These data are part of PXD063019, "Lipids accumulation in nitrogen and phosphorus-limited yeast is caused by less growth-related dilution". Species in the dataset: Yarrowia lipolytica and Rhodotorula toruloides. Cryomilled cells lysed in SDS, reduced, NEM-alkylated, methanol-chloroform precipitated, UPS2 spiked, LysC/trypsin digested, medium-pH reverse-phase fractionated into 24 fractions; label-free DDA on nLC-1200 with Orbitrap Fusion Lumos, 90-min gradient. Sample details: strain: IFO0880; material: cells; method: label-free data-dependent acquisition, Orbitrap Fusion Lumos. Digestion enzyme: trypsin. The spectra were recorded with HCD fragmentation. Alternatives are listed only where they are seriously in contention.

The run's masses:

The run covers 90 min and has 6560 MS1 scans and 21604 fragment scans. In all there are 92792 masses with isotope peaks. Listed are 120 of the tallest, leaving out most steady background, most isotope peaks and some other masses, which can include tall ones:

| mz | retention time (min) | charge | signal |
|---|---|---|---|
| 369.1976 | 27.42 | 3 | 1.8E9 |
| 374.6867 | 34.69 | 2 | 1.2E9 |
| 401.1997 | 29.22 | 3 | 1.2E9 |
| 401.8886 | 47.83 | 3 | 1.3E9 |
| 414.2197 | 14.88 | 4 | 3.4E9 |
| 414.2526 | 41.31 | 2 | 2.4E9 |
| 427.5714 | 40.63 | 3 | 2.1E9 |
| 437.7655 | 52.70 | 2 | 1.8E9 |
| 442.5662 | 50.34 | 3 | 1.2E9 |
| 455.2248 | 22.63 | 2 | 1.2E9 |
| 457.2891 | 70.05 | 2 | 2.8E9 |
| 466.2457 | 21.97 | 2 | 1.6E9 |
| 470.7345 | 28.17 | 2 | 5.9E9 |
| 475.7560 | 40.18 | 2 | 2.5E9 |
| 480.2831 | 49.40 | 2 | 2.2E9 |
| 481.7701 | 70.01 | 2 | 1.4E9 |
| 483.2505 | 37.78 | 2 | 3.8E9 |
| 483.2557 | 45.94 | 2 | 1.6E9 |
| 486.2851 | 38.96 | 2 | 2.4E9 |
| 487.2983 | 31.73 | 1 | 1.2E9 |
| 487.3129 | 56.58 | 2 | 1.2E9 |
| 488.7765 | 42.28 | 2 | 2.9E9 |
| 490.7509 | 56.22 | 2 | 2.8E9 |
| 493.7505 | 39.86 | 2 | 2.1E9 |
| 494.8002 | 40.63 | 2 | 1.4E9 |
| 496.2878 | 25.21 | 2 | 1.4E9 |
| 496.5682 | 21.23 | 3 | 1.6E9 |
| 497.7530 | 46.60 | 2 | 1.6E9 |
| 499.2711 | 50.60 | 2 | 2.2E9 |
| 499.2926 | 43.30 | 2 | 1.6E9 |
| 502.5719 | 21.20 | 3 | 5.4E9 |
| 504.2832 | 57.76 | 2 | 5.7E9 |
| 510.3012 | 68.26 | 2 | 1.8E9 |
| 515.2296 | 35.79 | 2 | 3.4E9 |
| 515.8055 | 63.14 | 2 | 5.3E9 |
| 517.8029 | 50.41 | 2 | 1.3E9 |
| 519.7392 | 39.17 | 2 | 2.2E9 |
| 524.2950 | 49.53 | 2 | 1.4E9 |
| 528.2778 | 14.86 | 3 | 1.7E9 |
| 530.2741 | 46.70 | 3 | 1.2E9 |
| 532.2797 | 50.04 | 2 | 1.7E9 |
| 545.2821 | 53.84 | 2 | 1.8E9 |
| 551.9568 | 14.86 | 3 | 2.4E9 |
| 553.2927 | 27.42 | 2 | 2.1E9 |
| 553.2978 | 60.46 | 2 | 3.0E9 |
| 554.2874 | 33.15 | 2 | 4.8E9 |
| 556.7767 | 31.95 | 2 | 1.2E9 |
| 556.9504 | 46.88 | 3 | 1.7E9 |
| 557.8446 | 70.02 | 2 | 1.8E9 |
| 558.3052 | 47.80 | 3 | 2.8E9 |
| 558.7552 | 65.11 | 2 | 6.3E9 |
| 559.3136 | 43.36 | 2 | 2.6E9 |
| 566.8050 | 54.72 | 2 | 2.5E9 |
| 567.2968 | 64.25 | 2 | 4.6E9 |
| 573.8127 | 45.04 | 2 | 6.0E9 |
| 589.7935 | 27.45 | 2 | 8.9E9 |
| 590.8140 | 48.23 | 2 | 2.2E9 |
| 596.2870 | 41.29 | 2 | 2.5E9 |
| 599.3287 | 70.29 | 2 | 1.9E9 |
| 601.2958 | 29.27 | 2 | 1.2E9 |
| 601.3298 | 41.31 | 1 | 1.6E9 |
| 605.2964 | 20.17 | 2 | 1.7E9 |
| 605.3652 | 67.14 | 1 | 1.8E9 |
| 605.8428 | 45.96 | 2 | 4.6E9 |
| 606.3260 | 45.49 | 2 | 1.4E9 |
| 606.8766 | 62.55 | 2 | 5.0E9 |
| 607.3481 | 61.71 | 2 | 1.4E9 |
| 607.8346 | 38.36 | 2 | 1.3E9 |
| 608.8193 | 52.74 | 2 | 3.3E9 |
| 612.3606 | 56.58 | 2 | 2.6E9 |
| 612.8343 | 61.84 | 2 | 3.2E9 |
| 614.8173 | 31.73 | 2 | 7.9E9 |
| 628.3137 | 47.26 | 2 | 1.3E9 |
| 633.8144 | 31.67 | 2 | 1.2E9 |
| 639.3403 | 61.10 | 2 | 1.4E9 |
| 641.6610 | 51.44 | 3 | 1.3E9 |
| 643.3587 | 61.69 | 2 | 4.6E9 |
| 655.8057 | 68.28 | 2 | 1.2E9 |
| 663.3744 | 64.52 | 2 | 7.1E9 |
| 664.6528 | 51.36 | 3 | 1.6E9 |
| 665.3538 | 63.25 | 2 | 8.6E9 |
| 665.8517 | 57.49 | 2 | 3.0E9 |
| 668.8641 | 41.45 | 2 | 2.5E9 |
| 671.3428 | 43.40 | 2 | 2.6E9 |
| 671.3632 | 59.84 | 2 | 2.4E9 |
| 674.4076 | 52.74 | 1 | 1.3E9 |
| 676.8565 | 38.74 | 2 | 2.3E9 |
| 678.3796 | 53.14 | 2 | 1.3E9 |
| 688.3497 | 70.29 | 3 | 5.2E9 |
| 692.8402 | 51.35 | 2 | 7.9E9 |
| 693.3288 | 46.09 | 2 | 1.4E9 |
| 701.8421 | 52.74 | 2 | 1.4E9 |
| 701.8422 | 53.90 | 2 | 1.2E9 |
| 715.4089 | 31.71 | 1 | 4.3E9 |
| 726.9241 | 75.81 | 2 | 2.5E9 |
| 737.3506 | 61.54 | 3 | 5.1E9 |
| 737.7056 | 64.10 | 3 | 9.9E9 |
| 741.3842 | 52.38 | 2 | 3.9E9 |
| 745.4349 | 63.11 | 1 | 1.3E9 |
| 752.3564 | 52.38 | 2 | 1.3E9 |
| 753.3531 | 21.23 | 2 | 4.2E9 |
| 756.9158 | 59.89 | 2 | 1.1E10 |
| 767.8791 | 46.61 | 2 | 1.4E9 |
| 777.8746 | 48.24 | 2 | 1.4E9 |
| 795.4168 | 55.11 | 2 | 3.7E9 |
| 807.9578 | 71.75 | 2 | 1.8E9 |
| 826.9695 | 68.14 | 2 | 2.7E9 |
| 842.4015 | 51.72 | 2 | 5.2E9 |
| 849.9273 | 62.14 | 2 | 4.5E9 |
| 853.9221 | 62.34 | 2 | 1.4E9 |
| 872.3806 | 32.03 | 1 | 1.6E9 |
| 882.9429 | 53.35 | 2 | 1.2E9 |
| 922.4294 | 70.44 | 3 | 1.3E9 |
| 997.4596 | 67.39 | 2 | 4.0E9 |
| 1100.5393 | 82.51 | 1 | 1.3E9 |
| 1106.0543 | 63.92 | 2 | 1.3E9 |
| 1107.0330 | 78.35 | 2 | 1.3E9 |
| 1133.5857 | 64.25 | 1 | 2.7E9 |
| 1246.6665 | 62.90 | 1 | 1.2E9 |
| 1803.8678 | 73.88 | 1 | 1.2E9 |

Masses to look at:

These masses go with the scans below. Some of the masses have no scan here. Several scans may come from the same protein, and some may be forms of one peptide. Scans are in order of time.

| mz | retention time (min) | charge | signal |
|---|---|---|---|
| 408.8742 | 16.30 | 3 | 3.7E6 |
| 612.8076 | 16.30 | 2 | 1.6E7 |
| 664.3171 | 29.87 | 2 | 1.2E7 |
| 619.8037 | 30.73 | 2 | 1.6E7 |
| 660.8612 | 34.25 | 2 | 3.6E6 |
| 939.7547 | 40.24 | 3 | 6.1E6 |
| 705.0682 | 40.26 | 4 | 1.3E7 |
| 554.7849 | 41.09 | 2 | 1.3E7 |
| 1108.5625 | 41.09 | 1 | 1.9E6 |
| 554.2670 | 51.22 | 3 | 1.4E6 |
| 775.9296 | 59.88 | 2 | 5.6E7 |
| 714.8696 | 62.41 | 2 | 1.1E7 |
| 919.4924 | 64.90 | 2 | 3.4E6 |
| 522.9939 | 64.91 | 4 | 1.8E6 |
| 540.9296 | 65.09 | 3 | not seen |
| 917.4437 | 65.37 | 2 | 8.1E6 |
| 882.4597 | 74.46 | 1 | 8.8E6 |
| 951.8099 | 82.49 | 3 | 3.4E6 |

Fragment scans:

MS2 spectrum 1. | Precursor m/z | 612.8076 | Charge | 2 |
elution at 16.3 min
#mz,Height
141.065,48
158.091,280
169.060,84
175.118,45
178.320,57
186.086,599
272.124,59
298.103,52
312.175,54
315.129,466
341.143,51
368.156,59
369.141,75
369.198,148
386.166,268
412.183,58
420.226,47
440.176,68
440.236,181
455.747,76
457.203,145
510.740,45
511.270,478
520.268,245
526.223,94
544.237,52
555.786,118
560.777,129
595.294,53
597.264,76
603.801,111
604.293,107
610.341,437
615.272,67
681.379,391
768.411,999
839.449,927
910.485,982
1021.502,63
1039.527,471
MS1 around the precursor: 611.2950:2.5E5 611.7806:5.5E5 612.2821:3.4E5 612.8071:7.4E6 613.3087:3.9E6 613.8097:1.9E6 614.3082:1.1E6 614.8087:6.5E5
Call: NAEAASAVAAGHR (0.99)
From: GTPase activating protein (AAT19DRAFT_10181, A0A2T0A022)
What each peak is: y8 at 768.411, y10 at 910.485, y9 at 839.449, b2 at 186.086, y5 at 511.270, y11 at 1039.527, b3 at 315.129, y6 at 610.341, y7 at 681.379, a2 at 158.091, b4 at 386.166, y11++ at 520.268, y4 at 440.236, y3 at 369.198, b5 at 457.203, y12++ at 555.786, p-H2O++ at 603.801, p-NH3++ at 604.293, b6-H2O at 526.223, b2-NH3 at 169.060, b7-H2O at 597.264, y10++ at 455.747, b4-NH3 at 369.141, b5-NH3 at 440.176, b7 at 615.272, b4-H2O at 368.156, int. AEA at 272.124, y2 at 312.175, b3-NH3 at 298.103, b6 at 544.237, y9++ at 420.226, y1 at 175.118

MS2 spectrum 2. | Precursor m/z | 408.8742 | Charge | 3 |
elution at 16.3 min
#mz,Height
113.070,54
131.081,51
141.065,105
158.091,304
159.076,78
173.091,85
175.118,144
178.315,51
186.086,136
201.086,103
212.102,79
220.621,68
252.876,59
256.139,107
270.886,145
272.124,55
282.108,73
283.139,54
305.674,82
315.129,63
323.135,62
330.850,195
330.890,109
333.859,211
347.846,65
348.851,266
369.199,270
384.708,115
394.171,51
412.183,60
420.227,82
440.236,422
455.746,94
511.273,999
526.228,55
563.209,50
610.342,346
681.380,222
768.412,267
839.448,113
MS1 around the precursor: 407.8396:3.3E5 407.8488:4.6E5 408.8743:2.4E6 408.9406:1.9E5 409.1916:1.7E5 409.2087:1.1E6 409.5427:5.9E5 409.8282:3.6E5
Same neutral mass as scan 1, in a different charge state and at about the same time. Shared peaks include that scan's y4, y5, y6, y7, y8, y9, y9++ and y10++.
Call: NAEAASAVAAGHR (0.99)
From: GTPase activating protein (AAT19DRAFT_10181, A0A2T0A022)
What each peak is: y5 at 511.273, y4 at 440.236, y6 at 610.342, a2 at 158.091, y3 at 369.199, y8 at 768.412, y7 at 681.380, y1 at 175.118, b2 at 186.086, y8++ at 384.708, y9 at 839.448, y5++ at 256.139, int. AS-H2O at 141.065, int. AE at 201.086, y10++ at 455.746, int. AE-CO at 173.091, y9++ at 420.227, y6++ at 305.674, int. AS at 159.076, y4++ at 220.621, b3 at 315.129, b6-H2O at 526.228, int. AEA at 272.124, int. AS-CO at 131.081

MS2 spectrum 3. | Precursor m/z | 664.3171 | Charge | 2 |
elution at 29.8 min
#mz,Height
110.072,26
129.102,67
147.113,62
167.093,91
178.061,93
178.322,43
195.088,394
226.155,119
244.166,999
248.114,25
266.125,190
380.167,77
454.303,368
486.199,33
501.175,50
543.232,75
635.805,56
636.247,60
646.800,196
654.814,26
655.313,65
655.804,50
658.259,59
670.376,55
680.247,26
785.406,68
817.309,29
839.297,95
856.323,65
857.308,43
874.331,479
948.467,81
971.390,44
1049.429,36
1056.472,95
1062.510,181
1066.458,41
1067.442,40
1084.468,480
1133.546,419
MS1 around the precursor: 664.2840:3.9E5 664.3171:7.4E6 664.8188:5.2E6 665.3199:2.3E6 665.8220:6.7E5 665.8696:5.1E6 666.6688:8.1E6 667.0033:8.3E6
Call: GHANYDTDPIPK (0.99)
From: Glutamate decarboxylase (AAT19DRAFT_9435, A0A2T0A260)
What each peak is: y2 at 244.166, b10 at 1084.468, b8 at 874.331, y10 at 1133.546, b2 at 195.088, y4 at 454.303, b3 at 266.125, y9 at 1062.510, y2-H2O at 226.155, a10 at 1056.472, a2 at 167.093, y8 at 948.467, b4 at 380.167, b5 at 543.232, y7 at 785.406, y1-H2O at 129.102, p-H2O++ at 655.313, b8-H2O at 856.323, y1 at 147.113, b6 at 658.259, y11++ at 635.805, y6 at 670.376, p-NH3++ at 655.804, b9 at 971.390, b8-NH3 at 857.308, b10-H2O at 1066.458, b10-NH3 at 1067.442, b9++ at 486.199, Imm-H at 110.072, b3-H2O at 248.114

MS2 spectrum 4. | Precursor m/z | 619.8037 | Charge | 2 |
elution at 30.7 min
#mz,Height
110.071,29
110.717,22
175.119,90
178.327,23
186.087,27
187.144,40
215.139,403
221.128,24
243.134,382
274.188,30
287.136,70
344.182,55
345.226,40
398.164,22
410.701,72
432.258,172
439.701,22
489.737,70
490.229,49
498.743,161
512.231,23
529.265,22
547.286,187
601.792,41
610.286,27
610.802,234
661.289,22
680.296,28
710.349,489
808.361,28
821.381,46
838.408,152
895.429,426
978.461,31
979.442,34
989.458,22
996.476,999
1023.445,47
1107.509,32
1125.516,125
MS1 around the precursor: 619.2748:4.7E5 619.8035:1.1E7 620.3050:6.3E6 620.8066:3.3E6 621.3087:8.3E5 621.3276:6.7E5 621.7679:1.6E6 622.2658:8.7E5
Call: LETGQYDSAVR (0.99)
From: J domain-containing protein (AAT19DRAFT_11981, A0A2T0AEZ5)
What each peak is: y9 at 996.476, y6 at 710.349, y8 at 895.429, a2 at 215.139, b2 at 243.134, p-H2O++ at 610.802, y5 at 547.286, y4 at 432.258, y9++ at 498.743, y7 at 838.408, y10 at 1125.516, y1 at 175.119, y7-H2O++ at 410.701, y9-H2O++ at 489.737, int. TGQ at 287.136, b3 at 344.182, y9-NH3++ at 490.229, y7-NH3 at 821.381, y3 at 345.226, y9-NH3 at 979.442, y10-H2O at 1107.509, y9-H2O at 978.461, y2 at 274.188, int. GQ at 186.087, b5-NH3 at 512.231, y8-NH3++ at 439.701, b5 at 529.265

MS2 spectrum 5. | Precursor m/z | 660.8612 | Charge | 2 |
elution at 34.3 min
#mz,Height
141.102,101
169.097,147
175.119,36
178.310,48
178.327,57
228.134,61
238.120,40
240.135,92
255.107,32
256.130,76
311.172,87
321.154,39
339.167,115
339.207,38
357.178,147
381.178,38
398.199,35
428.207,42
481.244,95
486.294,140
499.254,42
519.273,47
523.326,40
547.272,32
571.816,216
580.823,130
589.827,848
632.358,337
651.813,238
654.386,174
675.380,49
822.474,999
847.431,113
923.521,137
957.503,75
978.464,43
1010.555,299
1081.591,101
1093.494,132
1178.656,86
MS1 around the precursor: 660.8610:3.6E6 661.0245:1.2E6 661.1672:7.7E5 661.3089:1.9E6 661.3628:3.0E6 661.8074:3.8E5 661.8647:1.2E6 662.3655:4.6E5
Call: AAPASTPAPAPIEK (0.99)
From: Coronin (FGENESH: predicted gene_1.555, A0A0K3C4W7)
What each peak is: y8 at 822.474, y12++ at 589.827, y10 at 1010.555, y6 at 654.386, int. PAST at 357.178, int. AP at 169.097, y4 at 486.294, y9 at 923.521, y12-H2O++ at 580.823, int. AP-CO at 141.102, y11 at 1081.591, b6-H2O at 481.244, b3 at 240.135, b4 at 311.172, y12 at 1178.656, int. PAS at 256.130, b6 at 499.254, int. PAS-H2O at 238.120

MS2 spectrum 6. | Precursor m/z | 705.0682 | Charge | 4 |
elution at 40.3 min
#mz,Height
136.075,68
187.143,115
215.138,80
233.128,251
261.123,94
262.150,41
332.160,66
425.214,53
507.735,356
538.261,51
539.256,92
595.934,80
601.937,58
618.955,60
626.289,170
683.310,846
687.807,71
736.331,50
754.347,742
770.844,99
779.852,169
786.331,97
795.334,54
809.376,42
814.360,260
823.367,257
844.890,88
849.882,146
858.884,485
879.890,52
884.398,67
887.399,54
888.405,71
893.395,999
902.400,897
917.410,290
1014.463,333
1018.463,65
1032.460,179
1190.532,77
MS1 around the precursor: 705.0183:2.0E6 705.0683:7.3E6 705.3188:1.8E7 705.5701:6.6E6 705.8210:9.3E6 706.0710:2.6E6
Call: TLADHSDMYRPSPSSASPYAGSNYSR (0.99)
From: ubiquitinyl hydrolase 1 (AAT19DRAFT_12059, A0A2T0AF48)
What each peak is: b17-H2O++ at 893.395, b17++ at 902.400, y6 at 683.310, y7 at 754.347, b16++ at 858.884, y9++ at 507.735, y9 at 1014.463, y8 at 917.410, b15++ at 823.367, b19++ at 1032.460, y5 at 626.289, b14++ at 779.852, b16-H2O++ at 849.882, a2 at 187.143, b14-H2O++ at 770.844, y4-H2O++ at 261.123, y4 at 539.256, b2 at 215.138, b10 at 1190.532, b12++ at 687.807, Imm-Y at 136.075, int. PYA at 332.160, b17+++ at 601.937, y3 at 425.214, b5 at 538.261, b13++ at 736.331, y2 at 262.150

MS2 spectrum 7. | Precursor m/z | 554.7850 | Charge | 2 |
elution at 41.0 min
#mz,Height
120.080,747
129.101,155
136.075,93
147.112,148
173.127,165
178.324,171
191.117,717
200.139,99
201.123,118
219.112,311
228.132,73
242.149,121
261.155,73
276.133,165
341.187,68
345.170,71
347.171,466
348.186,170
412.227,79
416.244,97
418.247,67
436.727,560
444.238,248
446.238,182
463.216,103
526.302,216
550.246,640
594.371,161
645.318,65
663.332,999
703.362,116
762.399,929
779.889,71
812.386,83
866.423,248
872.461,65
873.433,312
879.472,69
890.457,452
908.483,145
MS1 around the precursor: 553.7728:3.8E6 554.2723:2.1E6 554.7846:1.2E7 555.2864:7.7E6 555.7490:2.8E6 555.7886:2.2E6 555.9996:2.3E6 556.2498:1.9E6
Call: AFQVLSDSNK (0.99)
From: J domain-containing protein (AAT19DRAFT_11981, A0A2T0AEZ5)
What each peak is: y6 at 663.332, y7 at 762.399, Imm-F at 120.080, a2 at 191.117, y5 at 550.246, y8-H2O++ at 436.727, b3 at 347.171, y8 at 890.457, y8-NH3 at 873.433, b2 at 219.112, b4 at 446.238, y3 at 348.186, int. LS-CO at 173.127, int. FQ at 276.133, y1-H2O at 129.101, y1 at 147.112, int. LS at 201.123, y4 at 463.216, int. QV-CO at 200.139, y2 at 261.155, int. QV at 228.132, a4 at 418.247, y6-H2O at 645.318, y8-H2O at 872.461

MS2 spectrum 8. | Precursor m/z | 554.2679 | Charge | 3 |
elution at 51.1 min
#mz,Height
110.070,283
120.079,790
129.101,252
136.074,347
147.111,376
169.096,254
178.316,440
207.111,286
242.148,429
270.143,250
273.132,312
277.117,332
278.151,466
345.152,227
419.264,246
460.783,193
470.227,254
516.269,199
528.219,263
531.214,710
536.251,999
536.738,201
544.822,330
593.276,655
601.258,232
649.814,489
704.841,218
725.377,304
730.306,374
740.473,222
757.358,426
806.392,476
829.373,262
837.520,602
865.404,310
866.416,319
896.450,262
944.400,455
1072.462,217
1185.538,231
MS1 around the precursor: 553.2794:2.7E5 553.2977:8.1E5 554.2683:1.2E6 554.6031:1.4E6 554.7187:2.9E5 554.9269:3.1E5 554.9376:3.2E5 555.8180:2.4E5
Call: FSQILQDVEDSHSR (0.99)
From: Proteophosphoglycan ppg4 (FGENESH: predicted gene_1.142, A0A0K3CAX6)
What each peak is: Imm-F at 120.079, y10++ at 593.276, y11++ at 649.814, y8 at 944.400, y13++ at 757.358, y6 at 730.306, a2 at 207.111, Imm-H at 110.070, y9-NH3++ at 528.219, y7 at 829.373, y5 at 601.258, y10 at 1185.538, b3-H2O at 345.152, y12-H2O++ at 704.841, y9 at 1072.462, y9++ at 536.738

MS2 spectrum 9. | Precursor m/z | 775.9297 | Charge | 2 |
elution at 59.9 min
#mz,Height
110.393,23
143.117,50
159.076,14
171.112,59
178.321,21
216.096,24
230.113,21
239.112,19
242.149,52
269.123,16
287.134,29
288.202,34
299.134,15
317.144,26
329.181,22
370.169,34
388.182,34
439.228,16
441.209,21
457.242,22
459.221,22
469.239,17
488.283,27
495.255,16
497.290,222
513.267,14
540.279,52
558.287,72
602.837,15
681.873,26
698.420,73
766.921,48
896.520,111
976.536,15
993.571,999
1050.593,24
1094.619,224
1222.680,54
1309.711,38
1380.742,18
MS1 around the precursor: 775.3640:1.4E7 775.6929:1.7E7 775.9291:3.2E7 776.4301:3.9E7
Call: AVASQTPPTPLAELR (0.99)
From: ubiquitinyl hydrolase 1 (AAT19DRAFT_12059, A0A2T0AF48)
What each peak is: y9 at 993.571, y10 at 1094.619, y9++ at 497.290, y8 at 896.520, y6 at 698.420, b6 at 558.287, b2 at 171.112, y11 at 1222.680, b3 at 242.149, b6-H2O at 540.279, a2 at 143.117, p-H2O++ at 766.921, y12 at 1309.711, int. ASQT at 388.182, y2 at 288.202, int. ASQ at 287.134, y4 at 488.283, int. SQT at 317.144, y13-H2O++ at 681.873, int. SQ at 216.096, b5 at 457.242, b4 at 329.181, int. QT at 230.113, y13 at 1380.742, b5-H2O at 439.228, int. ASQ-H2O at 269.123, int. SQT-H2O at 299.134, y11-H2O++ at 602.837, y9-NH3 at 976.536, int. AS at 159.076

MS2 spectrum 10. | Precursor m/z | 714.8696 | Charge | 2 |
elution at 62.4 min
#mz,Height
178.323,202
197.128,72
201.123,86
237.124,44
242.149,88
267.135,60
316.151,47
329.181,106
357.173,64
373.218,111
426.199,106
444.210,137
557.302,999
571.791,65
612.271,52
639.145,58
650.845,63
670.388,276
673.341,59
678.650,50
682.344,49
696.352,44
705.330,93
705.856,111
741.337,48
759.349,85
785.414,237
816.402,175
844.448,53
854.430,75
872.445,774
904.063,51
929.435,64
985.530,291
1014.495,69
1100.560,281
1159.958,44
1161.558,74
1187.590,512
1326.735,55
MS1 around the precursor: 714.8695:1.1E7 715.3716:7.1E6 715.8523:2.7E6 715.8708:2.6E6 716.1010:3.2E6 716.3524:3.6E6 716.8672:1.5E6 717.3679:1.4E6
Call: GALSDLSDLPSPTR (0.99)
From: ubiquitinyl hydrolase 1 (AAT19DRAFT_12059, A0A2T0AF48)
What each peak is: b6 at 557.302, b9 at 872.445, y11 at 1187.590, y9 at 985.530, y10 at 1100.560, y6 at 670.388, y7 at 785.414, b5 at 444.210, p-H2O++ at 705.856, y3 at 373.218, b5-H2O at 426.199, b4 at 329.181, b3 at 242.149, int. LS at 201.123, b8 at 759.349, b9-H2O at 854.430, y12++ at 650.845, b8-H2O at 741.337, int. LSD at 316.151

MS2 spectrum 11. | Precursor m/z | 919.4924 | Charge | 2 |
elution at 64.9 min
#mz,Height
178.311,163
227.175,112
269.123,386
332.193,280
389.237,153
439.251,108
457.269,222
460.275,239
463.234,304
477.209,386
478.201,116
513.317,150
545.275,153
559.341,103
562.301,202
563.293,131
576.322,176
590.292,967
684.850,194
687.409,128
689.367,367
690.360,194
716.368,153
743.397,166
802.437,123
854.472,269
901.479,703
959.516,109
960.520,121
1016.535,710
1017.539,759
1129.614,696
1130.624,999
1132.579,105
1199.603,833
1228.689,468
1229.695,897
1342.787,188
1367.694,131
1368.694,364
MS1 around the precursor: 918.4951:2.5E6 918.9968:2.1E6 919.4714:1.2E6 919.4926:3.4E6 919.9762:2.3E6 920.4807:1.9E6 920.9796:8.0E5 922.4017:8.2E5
Call: EPGPNIVLGSNAQVALEK as its M+2 isotope (0.90)
From: Glutamate decarboxylase (AAT19DRAFT_9435, A0A2T0A260)
What each peak is: y11 isotope at 1130.624, b6-H2O at 590.292, y12 isotope at 1229.695, y10 isotope at 1017.539, y10 at 1016.535, y11 at 1129.614, y12 at 1228.689, b5-H2O at 477.209, int. GPN at 269.123, b7-H2O at 689.367, y8-H2O at 854.472, y4 at 460.275, y3 at 389.237, y6 at 687.409, b8-H2O at 802.437, y9 isotope at 960.520, b5-NH3 at 478.201, y9 at 959.516, b12-NH3 at 1132.579, y5 at 559.341

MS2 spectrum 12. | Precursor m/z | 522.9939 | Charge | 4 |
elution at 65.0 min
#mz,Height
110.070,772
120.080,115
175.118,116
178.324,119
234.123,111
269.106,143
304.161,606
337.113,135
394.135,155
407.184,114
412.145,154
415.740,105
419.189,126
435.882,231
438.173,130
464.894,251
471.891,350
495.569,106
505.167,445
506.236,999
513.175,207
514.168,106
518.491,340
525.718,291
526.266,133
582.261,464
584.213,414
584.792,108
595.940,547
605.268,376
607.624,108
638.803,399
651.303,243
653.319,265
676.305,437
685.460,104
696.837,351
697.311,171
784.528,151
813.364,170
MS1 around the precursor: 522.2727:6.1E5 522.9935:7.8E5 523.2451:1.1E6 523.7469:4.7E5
Call: HMEDALSHELIHAWDER (0.99)
From: Mitochondrial inner membrane protease ATP23 (AAT19DRAFT_8990, A0A2T0AIU9)
What each peak is: Imm-H at 110.070, y2 at 304.161, b15+++ at 595.940, b10++ at 582.261, y5 at 676.305, b5 at 584.213, b11++ at 638.803, y4 at 605.268, y11++ at 696.837, b12+++ at 471.891, p-H2O++++ at 518.491, b9++ at 525.718, y10++ at 653.319, y11+++ at 464.894, y16+++ at 651.303, y10+++ at 435.882, b4 at 513.175, y6 at 813.364, b2 at 269.106, y13+++ at 526.266, y3 at 419.189, y1 at 175.118, y6++ at 407.184, y15+++ at 607.624, y9++ at 584.792, b13+++ at 495.569

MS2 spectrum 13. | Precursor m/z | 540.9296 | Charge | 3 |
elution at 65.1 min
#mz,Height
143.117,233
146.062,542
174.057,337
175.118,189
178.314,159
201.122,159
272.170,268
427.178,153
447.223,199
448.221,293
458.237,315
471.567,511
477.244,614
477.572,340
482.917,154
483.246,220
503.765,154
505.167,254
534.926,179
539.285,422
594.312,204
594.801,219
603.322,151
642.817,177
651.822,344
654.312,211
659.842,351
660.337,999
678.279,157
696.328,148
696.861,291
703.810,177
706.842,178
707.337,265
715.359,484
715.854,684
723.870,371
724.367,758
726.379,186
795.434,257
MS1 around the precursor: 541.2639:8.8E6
Call: unidentified

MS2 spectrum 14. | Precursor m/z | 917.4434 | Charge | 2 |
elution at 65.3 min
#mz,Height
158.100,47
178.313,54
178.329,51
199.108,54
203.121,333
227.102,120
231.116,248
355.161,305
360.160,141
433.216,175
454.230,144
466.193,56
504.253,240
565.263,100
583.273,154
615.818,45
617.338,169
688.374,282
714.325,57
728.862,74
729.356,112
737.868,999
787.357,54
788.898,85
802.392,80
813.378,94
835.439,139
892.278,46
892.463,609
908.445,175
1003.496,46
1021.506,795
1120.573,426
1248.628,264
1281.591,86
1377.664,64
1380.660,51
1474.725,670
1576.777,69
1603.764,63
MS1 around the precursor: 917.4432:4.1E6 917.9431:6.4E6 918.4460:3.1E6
Call: MVEPEQVEGFALASNGR (0.99)
From: BY PROTMAP: gi|342319019|gb|EGU10971.1| Proteophosphoglycan ppg4 [Rhodotorula glutinis ATCC 204091] (FGENESH: predicted gene_14.104, A0A0K3CNX1)
What each peak is: y14++ at 737.868, y10 at 1021.506, y14 at 1474.725, y9 at 892.463, y11 at 1120.573, a2 at 203.121, int. PEQ at 355.161, y7 at 688.374, y12 at 1248.628, b2 at 231.116, y5 at 504.253, y4 at 433.216, p-H2O++ at 908.445, y6 at 617.338, int. PEQVE at 583.273, int. PEQV at 454.230, b3 at 360.160, y8 at 835.439, int. EP at 227.102, y14-NH3++ at 729.356, b7 at 813.378, y15++ at 802.392, y14-H2O++ at 728.862, y13 at 1377.664, y15 at 1603.764, int. EP-CO at 199.108, y10-H2O at 1003.496, y12-H2O++ at 615.818

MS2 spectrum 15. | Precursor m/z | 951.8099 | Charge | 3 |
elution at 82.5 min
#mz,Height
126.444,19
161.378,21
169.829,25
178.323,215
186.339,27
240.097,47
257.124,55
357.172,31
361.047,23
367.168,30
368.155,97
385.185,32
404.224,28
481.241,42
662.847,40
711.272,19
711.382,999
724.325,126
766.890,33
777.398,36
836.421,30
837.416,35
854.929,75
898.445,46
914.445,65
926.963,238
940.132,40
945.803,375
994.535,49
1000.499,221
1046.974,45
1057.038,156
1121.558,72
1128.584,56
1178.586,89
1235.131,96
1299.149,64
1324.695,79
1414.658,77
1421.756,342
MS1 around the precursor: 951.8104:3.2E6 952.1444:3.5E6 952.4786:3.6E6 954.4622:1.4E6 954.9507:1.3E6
Call: QQQLNELFGSSAEPPVTLHEMLGTAR (0.99)
From: Proteophosphoglycan ppg4 (FGENESH: predicted gene_1.142, A0A0K3CAX6)
What each peak is: y13++ at 711.382, p-H2O+++ at 945.803, y13 at 1421.756, y18++ at 926.963, y19++ at 1000.499, y20++ at 1057.038, b6-NH3 at 724.325, b3-NH3 at 368.155, y23++ at 1235.131, y22++ at 1178.586, y12 at 1324.695, b13-H2O at 1414.658, y16++ at 854.929, y21++ at 1121.558, y8 at 914.445, y24++ at 1299.149, y10 at 1128.584, b2 at 257.124, b2-NH3 at 240.097, y17++ at 898.445, b4-NH3 at 481.241, y12++ at 662.847, y7 at 777.398, b7-NH3 at 837.416, y14-H2O++ at 766.890, b3 at 385.185, b7-H2O at 836.421, b3-H2O at 367.168, y4 at 404.224

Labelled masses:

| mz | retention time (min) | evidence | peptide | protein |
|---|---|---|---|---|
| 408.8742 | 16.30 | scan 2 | NAEAASAVAAGHR | GTPase activating protein (A0A2T0A022) |
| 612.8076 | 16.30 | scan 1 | NAEAASAVAAGHR | GTPase activating protein (A0A2T0A022) |
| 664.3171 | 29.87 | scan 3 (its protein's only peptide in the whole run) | GHANYDTDPIPK | Glutamate decarboxylase (A0A2T0A260) (rests on one peptide) |
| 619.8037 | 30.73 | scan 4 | LETGQYDSAVR | J domain-containing protein (A0A2T0AEZ5) |
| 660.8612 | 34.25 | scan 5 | AAPASTPAPAPIEK | Coronin (A0A0K3C4W7) |
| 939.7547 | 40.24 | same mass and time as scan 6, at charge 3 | TLADHSDMYRPSPSSASPYAGSNYSR | ubiquitinyl hydrolase 1 (A0A2T0AF48) |
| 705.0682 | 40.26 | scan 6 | TLADHSDMYRPSPSSASPYAGSNYSR | ubiquitinyl hydrolase 1 (A0A2T0AF48) |
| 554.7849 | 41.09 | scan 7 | AFQVLSDSNK | J domain-containing protein (A0A2T0AEZ5) |
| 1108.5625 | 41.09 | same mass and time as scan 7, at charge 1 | AFQVLSDSNK | J domain-containing protein (A0A2T0AEZ5) |
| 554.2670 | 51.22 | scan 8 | FSQILQDVEDSHSR | Proteophosphoglycan ppg4 (A0A0K3CAX6) |
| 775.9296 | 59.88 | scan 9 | AVASQTPPTPLAELR | ubiquitinyl hydrolase 1 (A0A2T0AF48) |
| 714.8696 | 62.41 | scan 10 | GALSDLSDLPSPTR | ubiquitinyl hydrolase 1 (A0A2T0AF48) |
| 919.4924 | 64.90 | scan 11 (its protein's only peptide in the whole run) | EPGPNIVLGSNAQVALEK as its M+2 isotope | Glutamate decarboxylase (A0A2T0A260) (rests on one peptide) |
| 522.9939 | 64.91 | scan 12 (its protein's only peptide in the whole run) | HMEDALSHELIHAWDER | Mitochondrial inner membrane protease ATP23 (A0A2T0AIU9) (rests on one peptide) |
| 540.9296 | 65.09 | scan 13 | no label | - |
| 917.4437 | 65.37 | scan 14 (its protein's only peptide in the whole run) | MVEPEQVEGFALASNGR | BY PROTMAP: gi|342319019|gb|EGU10971.1| Proteophosphoglycan ppg4 [Rhodotorula glutinis ATCC 204091] (A0A0K3CNX1) (rests on one peptide) |
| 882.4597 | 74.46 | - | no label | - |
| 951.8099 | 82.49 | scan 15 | QQQLNELFGSSAEPPVTLHEMLGTAR | Proteophosphoglycan ppg4 (A0A0K3CAX6) |

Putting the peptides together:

- Scans 3 and 11: 2 peptides of Glutamate decarboxylase (AAT19DRAFT_9435, A0A2T0A260). These scans cover residues 49-60 and 184-201 of its 561 residues.
- Scans 4 and 7: 2 peptides of J domain-containing protein (AAT19DRAFT_11981, A0A2T0AEZ5). These scans cover residues 19-29 and 174-183 of its 498 residues.
- Scans 6, 9 and 10: 3 peptides of ubiquitinyl hydrolase 1 (AAT19DRAFT_12059, A0A2T0AF48). These scans cover residues 2-16, 312-325 and 741-766 of its 1202 residues.
- Scans 8 and 15: 2 peptides of Proteophosphoglycan ppg4 (FGENESH: predicted gene_1.142, A0A0K3CAX6). These scans cover residues 103-116 and 177-202 of its 527 residues.